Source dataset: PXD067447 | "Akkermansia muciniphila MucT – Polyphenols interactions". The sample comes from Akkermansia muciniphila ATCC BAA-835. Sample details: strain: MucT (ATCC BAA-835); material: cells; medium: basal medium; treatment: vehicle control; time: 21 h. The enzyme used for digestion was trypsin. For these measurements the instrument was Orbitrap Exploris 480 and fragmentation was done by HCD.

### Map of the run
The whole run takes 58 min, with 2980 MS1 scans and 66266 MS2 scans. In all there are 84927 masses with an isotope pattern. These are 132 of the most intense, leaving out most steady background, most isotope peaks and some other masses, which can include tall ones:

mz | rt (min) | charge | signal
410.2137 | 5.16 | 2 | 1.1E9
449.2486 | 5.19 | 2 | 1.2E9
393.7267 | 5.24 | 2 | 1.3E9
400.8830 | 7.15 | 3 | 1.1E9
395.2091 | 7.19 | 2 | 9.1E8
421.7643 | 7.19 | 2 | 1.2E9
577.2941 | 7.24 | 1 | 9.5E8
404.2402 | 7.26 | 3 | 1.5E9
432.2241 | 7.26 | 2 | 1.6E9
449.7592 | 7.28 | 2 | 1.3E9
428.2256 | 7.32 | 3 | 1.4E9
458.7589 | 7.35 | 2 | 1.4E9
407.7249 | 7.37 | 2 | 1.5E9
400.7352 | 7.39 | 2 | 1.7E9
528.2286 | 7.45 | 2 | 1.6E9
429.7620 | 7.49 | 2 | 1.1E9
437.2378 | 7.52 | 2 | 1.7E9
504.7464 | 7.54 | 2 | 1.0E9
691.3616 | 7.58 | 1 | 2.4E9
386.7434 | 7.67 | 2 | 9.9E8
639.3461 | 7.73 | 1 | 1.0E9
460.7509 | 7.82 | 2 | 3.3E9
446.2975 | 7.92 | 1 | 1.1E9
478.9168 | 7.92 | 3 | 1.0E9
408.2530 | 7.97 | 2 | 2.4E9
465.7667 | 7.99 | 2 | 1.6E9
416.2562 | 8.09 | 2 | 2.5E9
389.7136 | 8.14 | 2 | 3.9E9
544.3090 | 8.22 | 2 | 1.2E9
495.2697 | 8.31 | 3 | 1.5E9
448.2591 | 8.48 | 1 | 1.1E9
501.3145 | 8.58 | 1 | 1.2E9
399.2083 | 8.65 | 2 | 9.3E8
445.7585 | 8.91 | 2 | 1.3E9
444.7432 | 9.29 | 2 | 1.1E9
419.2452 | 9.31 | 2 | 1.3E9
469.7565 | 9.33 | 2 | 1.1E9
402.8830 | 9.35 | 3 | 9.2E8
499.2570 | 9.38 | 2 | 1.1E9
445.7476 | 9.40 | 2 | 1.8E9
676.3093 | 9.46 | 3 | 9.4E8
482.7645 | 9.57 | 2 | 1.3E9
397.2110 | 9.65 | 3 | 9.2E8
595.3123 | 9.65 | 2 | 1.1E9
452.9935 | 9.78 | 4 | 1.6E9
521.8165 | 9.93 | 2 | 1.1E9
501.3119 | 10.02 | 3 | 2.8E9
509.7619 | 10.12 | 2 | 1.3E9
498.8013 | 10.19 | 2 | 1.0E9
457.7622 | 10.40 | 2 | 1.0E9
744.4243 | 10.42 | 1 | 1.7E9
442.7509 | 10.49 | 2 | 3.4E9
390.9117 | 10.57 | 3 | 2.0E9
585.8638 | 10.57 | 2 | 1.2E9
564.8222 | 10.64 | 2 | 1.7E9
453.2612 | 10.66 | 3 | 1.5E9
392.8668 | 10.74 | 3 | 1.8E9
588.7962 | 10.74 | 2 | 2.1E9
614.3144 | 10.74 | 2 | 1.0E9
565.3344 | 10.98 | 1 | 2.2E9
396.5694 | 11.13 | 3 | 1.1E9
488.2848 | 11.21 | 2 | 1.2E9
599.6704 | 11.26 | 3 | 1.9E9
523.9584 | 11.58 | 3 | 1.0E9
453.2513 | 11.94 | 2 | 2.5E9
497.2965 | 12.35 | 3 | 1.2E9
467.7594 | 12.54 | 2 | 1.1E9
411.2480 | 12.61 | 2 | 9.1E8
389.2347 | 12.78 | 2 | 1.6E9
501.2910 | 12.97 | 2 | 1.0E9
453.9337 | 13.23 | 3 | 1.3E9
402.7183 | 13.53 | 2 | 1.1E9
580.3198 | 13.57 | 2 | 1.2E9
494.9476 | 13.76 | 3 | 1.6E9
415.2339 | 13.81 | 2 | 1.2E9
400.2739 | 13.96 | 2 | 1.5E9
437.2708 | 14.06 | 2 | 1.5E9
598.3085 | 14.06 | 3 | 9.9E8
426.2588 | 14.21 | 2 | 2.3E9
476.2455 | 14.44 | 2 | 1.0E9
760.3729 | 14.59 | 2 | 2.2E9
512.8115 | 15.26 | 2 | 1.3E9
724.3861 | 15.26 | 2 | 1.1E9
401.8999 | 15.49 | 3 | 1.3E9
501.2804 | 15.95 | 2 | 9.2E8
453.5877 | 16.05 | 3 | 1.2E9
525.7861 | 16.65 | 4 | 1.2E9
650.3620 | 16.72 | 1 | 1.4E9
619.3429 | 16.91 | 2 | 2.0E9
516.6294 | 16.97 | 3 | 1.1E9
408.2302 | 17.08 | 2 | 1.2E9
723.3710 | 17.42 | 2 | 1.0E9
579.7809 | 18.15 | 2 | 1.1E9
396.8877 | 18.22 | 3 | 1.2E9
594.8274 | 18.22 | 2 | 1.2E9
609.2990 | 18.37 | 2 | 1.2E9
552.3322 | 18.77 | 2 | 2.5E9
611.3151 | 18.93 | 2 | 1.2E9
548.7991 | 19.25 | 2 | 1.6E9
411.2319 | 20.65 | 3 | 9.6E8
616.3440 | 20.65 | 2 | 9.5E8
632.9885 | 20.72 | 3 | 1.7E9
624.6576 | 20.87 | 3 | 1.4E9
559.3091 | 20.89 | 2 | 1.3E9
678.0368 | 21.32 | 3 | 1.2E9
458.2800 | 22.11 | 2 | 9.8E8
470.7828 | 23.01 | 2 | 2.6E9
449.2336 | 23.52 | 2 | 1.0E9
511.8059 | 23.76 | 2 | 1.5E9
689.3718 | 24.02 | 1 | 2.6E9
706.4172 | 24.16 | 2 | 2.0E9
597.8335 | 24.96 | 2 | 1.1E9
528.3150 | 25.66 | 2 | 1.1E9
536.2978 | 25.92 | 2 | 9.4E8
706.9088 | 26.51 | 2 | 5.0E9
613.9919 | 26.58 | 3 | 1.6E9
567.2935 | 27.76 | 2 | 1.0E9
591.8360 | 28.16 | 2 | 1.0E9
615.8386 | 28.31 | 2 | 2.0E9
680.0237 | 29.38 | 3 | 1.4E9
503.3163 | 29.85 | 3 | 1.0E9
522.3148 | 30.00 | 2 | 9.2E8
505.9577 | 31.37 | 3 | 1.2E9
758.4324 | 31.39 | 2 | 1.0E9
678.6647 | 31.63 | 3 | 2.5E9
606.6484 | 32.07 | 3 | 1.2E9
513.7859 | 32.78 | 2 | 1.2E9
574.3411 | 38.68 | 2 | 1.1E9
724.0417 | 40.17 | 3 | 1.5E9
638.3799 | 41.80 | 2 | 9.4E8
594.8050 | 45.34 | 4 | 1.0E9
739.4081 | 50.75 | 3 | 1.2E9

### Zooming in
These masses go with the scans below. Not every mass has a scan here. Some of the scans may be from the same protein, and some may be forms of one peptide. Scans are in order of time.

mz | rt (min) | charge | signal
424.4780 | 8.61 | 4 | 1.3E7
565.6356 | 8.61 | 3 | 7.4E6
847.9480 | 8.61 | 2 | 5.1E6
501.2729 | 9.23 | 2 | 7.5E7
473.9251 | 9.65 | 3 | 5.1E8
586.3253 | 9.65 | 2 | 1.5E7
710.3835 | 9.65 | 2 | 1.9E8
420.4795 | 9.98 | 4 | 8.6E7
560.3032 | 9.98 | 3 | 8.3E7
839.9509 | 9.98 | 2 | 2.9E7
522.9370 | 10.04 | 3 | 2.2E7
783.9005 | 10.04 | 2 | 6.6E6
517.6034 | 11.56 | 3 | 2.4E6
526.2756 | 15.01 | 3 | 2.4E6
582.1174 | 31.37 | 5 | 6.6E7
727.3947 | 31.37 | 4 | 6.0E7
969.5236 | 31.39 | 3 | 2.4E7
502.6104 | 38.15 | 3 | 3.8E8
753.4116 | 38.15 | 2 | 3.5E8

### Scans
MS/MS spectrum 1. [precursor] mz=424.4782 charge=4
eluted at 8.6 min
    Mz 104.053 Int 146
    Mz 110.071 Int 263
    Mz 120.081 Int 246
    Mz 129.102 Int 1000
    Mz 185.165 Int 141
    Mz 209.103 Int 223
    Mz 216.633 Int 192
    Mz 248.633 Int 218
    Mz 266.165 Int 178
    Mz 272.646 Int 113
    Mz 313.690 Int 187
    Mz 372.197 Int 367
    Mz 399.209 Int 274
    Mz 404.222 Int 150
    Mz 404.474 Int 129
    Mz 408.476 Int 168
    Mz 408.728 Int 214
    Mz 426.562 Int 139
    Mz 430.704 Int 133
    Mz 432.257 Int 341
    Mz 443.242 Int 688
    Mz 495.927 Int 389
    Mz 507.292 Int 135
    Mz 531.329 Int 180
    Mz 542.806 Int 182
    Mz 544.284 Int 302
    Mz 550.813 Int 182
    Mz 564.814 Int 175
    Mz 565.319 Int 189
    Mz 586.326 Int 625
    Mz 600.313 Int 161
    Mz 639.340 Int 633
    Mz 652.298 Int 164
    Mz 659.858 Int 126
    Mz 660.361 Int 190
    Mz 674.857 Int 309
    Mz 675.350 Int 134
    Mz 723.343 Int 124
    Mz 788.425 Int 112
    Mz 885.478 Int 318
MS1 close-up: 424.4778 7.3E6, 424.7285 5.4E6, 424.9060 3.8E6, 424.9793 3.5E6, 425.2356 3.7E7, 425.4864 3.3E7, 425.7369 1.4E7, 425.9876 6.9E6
Peptide: M[+15.9949]KTFSAKPQEVERK
Certainty: near certain
Source protein: Large ribosomal subunit protein uL13 (rplM, B2URH4)
Peak annotations:
432.26	y3
216.63	y3^2
531.33	y4
266.17	y4^2
660.36	y5
788.43	y6
885.48	y7
443.24	y7^2
507.29	y8^2
542.81	y9^2
586.33	y10^2
659.86	y11^2
129.10	y1-18
408.48	precursor-64^4
104.05	immonium M
120.08	immonium F
408.73	precursor-64^4 iso1

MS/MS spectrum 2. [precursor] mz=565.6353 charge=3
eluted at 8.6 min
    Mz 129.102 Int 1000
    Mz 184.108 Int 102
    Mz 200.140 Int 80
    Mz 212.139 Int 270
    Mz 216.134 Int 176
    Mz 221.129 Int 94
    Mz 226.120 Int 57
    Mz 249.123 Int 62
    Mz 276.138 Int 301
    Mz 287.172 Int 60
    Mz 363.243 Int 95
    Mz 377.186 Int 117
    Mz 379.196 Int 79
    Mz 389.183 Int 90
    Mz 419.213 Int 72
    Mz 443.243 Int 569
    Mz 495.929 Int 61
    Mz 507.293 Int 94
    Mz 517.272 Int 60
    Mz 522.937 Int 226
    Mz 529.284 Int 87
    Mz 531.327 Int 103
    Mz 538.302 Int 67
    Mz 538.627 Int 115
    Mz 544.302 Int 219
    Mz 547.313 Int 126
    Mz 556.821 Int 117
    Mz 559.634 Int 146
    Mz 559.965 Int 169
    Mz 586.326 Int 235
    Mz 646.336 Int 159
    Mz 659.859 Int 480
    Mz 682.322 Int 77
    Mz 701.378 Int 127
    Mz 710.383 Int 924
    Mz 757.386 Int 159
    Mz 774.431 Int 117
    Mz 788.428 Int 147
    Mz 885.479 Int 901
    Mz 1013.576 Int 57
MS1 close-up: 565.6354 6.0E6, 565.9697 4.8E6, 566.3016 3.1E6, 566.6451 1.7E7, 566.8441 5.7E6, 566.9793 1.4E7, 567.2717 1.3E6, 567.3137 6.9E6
The same neutral mass as scan 1, at another charge and at about the same time. The peaks in common include scan 1's y4, y6, y7, y7^2, y8^2, y10^2 and y11^2.
Peptide: M[+15.9949]KTFSAKPQEVERK
Certainty: near certain
Source protein: Large ribosomal subunit protein uL13 (rplM, B2URH4)
Peak annotations:
531.33	y4
788.43	y6
885.48	y7
443.24	y7^2
1013.58	y8
507.29	y8^2
586.33	y10^2
659.86	y11^2
710.38	y12^2
774.43	y13^2
276.14	b2
377.19	b3
682.32	b6
129.10	y1-18
701.38	y12-18^2
212.14	b2-64
544.30	precursor-64^3
559.63	precursor-18^3
559.97	precursor-17^3
200.14	int(AK)
221.13	int(TF-28)
226.12	int(PQ)
249.12	int(TF)
287.17	int(SAK)

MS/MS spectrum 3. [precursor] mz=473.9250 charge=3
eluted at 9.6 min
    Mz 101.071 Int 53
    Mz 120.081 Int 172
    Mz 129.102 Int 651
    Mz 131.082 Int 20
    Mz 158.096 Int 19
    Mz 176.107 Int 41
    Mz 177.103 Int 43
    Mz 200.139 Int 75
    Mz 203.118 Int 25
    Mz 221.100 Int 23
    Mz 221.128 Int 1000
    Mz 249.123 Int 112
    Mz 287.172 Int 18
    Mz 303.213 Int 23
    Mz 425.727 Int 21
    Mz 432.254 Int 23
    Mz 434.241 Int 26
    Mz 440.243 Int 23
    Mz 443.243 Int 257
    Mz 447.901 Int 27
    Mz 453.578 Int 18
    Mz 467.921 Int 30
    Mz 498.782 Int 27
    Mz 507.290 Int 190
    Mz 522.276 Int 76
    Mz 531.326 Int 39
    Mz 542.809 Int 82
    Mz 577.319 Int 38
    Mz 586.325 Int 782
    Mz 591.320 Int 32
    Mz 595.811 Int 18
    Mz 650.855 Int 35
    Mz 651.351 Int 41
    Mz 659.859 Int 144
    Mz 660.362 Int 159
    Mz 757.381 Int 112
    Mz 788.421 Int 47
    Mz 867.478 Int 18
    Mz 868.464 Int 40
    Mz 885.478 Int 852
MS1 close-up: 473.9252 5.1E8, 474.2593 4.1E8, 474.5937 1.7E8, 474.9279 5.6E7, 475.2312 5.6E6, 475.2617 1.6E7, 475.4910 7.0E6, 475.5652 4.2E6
Relative to scan 1, the neutral mass is about 275.13 Da lighter. Shared peaks include scan 1's y5, y6, y7, y7^2, y8^2, y9^2, y10^2 and y11^2.
Peptide: TFSAKPQEVERK
Certainty: near certain
Source protein: Large ribosomal subunit protein uL13 (rplM, B2URH4)
Peak annotations:
303.21	y2
432.25	y3
531.33	y4
660.36	y5
788.42	y6
885.48	y7
443.24	y7^2
507.29	y8^2
542.81	y9^2
586.33	y10^2
659.86	y11^2
440.24	y11^3
249.12	b2
129.10	y1-18
434.24	y7-18^2
577.32	y10-18^2
650.86	y11-18^2
651.35	y11-17^2
221.13	a2
467.92	precursor-18^3
200.14	int(AK)
287.17	int(SAK)
101.07	immonium Q
120.08	immonium F

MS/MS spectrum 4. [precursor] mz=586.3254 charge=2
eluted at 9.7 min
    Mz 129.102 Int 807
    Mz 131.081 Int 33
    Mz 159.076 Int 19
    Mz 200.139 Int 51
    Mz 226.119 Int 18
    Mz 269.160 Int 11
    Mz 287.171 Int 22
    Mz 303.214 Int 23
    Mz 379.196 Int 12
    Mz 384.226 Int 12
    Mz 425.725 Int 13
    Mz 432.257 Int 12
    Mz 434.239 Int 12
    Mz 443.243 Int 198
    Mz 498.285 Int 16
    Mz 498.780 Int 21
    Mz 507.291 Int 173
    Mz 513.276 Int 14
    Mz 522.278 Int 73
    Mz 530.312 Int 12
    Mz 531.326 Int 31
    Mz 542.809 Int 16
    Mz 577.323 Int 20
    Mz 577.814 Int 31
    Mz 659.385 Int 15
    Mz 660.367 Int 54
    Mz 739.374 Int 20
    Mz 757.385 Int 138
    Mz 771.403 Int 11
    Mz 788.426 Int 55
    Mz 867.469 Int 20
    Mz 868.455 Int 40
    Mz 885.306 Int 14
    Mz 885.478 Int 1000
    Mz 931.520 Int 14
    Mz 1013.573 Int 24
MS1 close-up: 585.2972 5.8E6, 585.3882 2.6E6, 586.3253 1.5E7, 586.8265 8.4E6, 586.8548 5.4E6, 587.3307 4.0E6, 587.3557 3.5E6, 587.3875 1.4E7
Compared with scan 3, the neutral mass is about 248.12 Da lighter. The two peak together, so the shorter may have broken off the longer in the ion source. Shared peaks include that scan's y3, y4, y5, y6, y7, y7^2, y8^2 and y9^2.
Peptide: SAKPQEVERK
Certainty: near certain
Source protein: Large ribosomal subunit protein uL13 (rplM, B2URH4)
Peak annotations:
303.21	y2
432.26	y3
531.33	y4
660.37	y5
788.43	y6
885.48	y7
443.24	y7^2
1013.57	y8
507.29	y8^2
542.81	y9^2
159.08	b2
287.17	b3
384.23	b4
513.28	b9^2
129.10	y1-18
771.40	y6-17
867.47	y7-18
868.46	y7-17
434.24	y7-18^2
498.29	y8-18^2
498.78	y8-17^2
269.16	b3-18
131.08	a2
577.32	precursor-18^2
577.81	precursor-17^2
200.14	int(AK)
226.12	int(PQ)
739.37	int(PQEVER)

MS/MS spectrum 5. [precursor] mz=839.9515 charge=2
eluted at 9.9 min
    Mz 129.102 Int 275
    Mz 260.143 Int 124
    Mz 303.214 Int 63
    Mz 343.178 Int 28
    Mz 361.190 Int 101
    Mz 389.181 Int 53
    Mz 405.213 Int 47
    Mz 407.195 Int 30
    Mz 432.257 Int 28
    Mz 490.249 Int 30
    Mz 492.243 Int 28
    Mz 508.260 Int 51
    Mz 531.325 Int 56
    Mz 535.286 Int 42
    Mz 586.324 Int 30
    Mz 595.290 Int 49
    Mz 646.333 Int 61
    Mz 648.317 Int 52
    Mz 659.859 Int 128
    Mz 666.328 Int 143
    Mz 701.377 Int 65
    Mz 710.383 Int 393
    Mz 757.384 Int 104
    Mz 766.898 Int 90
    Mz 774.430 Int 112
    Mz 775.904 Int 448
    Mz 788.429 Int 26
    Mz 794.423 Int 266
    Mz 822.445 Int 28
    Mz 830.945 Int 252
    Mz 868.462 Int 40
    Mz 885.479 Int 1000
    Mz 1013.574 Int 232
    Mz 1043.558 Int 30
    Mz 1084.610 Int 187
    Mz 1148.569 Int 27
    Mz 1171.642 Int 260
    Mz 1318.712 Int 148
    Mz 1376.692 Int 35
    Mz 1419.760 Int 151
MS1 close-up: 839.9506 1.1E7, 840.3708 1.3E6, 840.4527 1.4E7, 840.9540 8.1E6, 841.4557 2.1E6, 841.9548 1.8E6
Against scan 1, the neutral mass is about 16.00 Da lighter. The peaks in common include scan 1's y3, y4, y6, y7, y10^2 and y11^2.
Peptide: MKTFSAKPQEVERK
Certainty: near certain
Source protein: Large ribosomal subunit protein uL13 (rplM, B2URH4)
Peak annotations:
303.21	y2
432.26	y3
531.33	y4
788.43	y6
885.48	y7
1013.57	y8
1084.61	y9
1171.64	y10
586.32	y10^2
1318.71	y11
659.86	y11^2
1419.76	y12
710.38	y12^2
774.43	y13^2
260.14	b2
361.19	b3
508.26	b4
595.29	b5
666.33	b6
794.42	b7
1148.57	b10
1376.69	b12
766.90	b13^2
129.10	y1-18
701.38	y12-18^2
343.18	b3-18
490.25	b4-18
648.32	b6-18
830.95	precursor-18^2
407.20	int(TFSA)

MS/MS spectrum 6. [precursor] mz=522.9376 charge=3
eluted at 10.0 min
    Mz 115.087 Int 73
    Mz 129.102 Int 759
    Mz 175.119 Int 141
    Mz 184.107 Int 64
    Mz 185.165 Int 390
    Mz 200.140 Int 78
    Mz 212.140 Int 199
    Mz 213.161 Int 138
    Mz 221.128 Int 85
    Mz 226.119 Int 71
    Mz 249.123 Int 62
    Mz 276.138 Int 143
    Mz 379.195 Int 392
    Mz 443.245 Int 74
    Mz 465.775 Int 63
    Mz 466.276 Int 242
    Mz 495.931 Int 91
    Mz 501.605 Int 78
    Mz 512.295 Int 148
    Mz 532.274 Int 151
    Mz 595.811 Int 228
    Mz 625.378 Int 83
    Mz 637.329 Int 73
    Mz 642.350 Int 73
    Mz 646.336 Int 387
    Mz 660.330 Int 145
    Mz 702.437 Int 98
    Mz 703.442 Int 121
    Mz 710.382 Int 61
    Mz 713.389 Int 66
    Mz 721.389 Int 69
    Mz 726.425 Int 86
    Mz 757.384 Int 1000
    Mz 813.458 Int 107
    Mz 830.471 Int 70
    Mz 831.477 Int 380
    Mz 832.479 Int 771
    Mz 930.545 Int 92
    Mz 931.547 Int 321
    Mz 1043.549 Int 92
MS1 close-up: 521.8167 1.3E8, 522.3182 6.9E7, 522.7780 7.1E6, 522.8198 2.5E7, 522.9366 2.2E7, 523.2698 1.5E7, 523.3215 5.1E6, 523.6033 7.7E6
Against scan 1, the neutral mass is about 128.09 Da lighter. Shifted by that mass, divided by the ion's charge: that scan's y5 to 532.27 (y4 here), y6 to 660.33 (y5 here), y7 to 757.38 (y6 here), y7^2 to 379.20 (y6^2 here), y8^2 to 443.25 (y7^2 here).
Peptide: M[+15.9949]KTFSAKPQEVER
Certainty: near certain
Source protein: Large ribosomal subunit protein uL13 (rplM, B2URH4)
Peak annotations:
175.12	y1
532.27	y4
660.33	y5
757.38	y6
379.20	y6^2
443.25	y7^2
1043.55	y9
595.81	y10^2
646.34	y11^2
710.38	y12^2
276.14	b2
637.33	y11-18^2
212.14	b2-64
501.61	precursor-64^3

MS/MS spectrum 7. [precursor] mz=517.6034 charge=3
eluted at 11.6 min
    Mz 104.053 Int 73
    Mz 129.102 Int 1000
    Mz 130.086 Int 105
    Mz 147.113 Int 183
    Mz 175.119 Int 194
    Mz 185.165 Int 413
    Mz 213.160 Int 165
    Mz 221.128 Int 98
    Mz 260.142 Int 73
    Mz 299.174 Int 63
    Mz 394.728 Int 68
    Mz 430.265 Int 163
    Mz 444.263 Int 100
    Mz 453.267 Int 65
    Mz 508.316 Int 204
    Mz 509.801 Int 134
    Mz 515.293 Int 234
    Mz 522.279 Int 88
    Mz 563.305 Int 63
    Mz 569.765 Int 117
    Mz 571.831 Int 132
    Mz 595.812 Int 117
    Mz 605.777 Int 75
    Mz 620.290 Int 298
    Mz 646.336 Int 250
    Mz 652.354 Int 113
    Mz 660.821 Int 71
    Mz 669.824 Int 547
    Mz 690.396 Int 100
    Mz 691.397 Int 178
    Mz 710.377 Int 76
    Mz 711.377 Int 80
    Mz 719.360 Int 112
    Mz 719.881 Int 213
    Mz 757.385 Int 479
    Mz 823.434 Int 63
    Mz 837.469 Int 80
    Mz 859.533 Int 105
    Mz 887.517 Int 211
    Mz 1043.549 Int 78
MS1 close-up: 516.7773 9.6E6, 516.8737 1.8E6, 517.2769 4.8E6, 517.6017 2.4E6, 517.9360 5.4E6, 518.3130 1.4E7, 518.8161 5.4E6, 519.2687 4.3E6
Compared with scan 6, the neutral mass is about 16.00 Da lighter. Recurring here: that scan's y1, y6, y9, y10^2, y11^2 and y12^2. Moved by the same mass: that scan's b2 to 260.14.
Peptide: MKTFSAKPQEVER
Certainty: near certain
Source protein: Large ribosomal subunit protein uL13 (rplM, B2URH4)
Peak annotations:
175.12	y1
757.39	y6
1043.55	y9
522.28	y9^2
595.81	y10^2
646.34	y11^2
710.38	y12^2
260.14	b2
104.05	immonium M

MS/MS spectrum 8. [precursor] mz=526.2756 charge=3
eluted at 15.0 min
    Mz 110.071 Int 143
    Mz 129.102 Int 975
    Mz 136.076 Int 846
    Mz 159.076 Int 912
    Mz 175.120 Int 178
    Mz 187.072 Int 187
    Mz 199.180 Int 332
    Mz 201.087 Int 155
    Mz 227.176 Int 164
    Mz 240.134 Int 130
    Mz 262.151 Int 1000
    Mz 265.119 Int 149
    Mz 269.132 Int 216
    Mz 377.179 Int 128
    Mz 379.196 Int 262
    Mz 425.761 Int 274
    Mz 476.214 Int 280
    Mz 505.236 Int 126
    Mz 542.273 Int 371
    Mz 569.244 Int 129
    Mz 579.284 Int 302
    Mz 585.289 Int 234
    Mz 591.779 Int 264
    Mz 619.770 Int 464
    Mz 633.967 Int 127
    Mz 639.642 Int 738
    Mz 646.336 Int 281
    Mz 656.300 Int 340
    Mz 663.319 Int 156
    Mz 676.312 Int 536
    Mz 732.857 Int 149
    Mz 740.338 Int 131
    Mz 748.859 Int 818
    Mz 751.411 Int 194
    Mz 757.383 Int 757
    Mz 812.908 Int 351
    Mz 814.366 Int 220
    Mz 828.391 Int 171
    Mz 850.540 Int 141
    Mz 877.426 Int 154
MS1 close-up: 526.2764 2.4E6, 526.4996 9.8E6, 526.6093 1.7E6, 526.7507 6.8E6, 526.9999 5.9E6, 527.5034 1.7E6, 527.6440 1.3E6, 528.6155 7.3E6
Peptide: [+26.0157]-MKTFSAKPQEVER
Certainty: long shot
Source protein: Large ribosomal subunit protein uL13 (rplM, B2URH4), if the peptide is right
Peak annotations:
175.12	y1
757.38	y6
379.20	y6^2
646.34	y11^2
269.13	b2-17
579.28	b10-17^2

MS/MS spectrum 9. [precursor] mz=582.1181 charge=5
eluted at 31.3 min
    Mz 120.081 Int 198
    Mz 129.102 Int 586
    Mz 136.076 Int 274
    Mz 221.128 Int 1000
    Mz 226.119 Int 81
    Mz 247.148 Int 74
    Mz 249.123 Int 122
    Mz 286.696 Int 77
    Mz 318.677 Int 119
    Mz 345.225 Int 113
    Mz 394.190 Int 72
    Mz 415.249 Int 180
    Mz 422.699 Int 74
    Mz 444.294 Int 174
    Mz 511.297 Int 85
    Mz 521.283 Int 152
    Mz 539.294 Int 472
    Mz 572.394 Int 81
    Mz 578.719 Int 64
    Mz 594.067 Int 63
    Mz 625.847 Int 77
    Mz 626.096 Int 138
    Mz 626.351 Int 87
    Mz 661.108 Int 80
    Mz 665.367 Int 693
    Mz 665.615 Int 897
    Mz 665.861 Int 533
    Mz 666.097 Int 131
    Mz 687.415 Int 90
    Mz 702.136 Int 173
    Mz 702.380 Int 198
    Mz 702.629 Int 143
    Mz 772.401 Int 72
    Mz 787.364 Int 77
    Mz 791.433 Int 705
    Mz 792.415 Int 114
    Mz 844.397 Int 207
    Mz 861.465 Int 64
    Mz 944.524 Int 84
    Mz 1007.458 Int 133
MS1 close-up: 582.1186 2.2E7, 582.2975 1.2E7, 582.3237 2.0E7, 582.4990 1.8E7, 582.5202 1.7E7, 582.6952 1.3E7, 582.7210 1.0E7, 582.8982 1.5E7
Peptide: TFSAKPQEVERKWYVIDAADKVLGR
Certainty: very likely
Source protein: Large ribosomal subunit protein uL13 (rplM, B2URH4)
Peak annotations:
345.23	y3
444.29	y4
572.39	y5
286.70	y5^2
687.42	y6
415.25	y8^2
944.52	y9
791.43	y20^3
249.12	b2
221.13	a2
578.72	precursor-17^5
120.08	immonium F
136.08	immonium Y
Further peaks fit a co-eluting peptide: EGRPVPPQYAGLKFFNVYGPNEYHK [z=5] - b5 539.29, y7 844.40, b8 861.47, y8 1007.46

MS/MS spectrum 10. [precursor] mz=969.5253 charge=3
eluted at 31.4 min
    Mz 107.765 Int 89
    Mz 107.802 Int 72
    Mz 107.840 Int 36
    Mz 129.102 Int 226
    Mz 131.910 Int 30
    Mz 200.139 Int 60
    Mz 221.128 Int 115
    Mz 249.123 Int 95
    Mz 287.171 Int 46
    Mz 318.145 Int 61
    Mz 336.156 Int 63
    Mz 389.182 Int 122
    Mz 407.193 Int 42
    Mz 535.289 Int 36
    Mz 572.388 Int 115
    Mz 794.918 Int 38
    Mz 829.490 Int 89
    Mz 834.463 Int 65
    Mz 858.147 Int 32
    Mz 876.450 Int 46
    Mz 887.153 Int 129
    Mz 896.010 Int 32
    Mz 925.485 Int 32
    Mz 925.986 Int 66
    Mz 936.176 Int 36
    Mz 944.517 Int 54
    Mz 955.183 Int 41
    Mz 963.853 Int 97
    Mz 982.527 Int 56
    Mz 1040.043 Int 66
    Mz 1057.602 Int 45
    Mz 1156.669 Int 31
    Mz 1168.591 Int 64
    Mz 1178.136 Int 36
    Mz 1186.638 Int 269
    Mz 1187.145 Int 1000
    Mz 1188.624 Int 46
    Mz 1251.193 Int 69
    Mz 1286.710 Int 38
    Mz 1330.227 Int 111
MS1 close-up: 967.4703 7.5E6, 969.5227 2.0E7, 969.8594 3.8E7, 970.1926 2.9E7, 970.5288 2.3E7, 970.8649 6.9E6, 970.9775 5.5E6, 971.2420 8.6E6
Same neutral mass as scan 9, in a different charge state and at about the same time. Recurring here: scan 9's b2, y5 and y9.
Peptide: TFSAKPQEVERKWYVIDAADKVLGR
Certainty: very likely
Source protein: Large ribosomal subunit protein uL13 (rplM, B2URH4)
Peak annotations:
572.39	y5
829.49	y8
944.52	y9
1057.60	y10
1156.67	y11
1186.64	y20^2
249.12	b2
336.16	b3
407.19	b4
535.29	b5
925.49	b15^2
1178.14	y20-17^2
318.15	b3-18
389.18	b4-18
221.13	a2
963.85	precursor-17^3
287.17	int(SAK)
925.99	b15^2 iso1

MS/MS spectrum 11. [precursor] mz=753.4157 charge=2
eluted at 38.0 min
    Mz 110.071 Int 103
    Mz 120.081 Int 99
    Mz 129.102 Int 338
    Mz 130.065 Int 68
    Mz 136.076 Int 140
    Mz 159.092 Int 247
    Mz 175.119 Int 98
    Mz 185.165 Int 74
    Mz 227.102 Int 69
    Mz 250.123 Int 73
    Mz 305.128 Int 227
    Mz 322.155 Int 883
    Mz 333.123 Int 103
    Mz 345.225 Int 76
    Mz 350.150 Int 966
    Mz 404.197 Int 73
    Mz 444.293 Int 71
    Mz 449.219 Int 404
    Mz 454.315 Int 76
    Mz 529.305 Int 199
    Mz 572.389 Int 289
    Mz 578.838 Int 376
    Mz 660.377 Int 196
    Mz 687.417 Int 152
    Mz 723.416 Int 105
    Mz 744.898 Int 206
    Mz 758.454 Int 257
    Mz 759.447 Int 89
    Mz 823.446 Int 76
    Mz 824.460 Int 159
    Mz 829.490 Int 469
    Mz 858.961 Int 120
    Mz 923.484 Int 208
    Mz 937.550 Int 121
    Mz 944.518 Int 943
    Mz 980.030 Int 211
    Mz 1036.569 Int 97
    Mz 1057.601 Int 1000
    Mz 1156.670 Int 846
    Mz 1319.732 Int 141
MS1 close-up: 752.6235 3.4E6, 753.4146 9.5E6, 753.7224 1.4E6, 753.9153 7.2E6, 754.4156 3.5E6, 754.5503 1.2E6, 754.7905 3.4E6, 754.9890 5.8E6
Compared with scan 10, the neutral mass is about 1400.74 Da lighter. Shared peaks include scan 10's y5, y8, y9, y10 and y11.
Peptide: WYVIDAADKVLGR
Certainty: very likely
Source protein: Large ribosomal subunit protein uL13 (rplM, B2URH4)
Peak annotations:
175.12	y1
345.23	y3
444.29	y4
572.39	y5
687.42	y6
758.45	y7
829.49	y8
944.52	y9
1057.60	y10
529.31	y10^2
1156.67	y11
578.84	y11^2
1319.73	y12
350.15	b2
449.22	b3
322.16	a2
744.90	precursor-17^2
136.08	immonium Y
159.09	immonium W

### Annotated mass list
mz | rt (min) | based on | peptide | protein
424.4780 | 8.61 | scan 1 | M[+15.9949]KTFSAKPQEVERK | rplM
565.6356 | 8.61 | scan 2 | M[+15.9949]KTFSAKPQEVERK | rplM
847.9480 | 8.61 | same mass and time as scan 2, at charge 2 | M[+15.9949]KTFSAKPQEVERK | rplM
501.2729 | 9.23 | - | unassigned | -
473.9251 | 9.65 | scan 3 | TFSAKPQEVERK | rplM
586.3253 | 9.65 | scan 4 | SAKPQEVERK | rplM
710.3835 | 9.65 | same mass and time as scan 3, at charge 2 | TFSAKPQEVERK | rplM
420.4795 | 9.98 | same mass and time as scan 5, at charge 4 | MKTFSAKPQEVERK | rplM
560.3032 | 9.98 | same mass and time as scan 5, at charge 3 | MKTFSAKPQEVERK | rplM
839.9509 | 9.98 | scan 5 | MKTFSAKPQEVERK | rplM
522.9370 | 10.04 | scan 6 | M[+15.9949]KTFSAKPQEVER | rplM
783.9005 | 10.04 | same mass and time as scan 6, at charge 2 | M[+15.9949]KTFSAKPQEVER | rplM
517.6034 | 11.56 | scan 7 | MKTFSAKPQEVER | rplM
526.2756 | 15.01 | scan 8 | [+26.0157]-MKTFSAKPQEVER (only a guess) | rplM, if the peptide is right
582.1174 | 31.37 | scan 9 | TFSAKPQEVERKWYVIDAADKVLGR | rplM
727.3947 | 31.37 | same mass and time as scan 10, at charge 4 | TFSAKPQEVERKWYVIDAADKVLGR | rplM
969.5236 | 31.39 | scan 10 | TFSAKPQEVERKWYVIDAADKVLGR | rplM
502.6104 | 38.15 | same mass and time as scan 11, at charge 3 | WYVIDAADKVLGR | rplM
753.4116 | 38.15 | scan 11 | WYVIDAADKVLGR | rplM

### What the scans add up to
- Scans 1, 2, 3, 4, 5, 6, 7, 9, 10 and 11: 6 peptides of Large ribosomal subunit protein uL13 (rplM, B2URH4). These scans cover residues 1-27 of its 142 residues. Scan 8 may belong here too.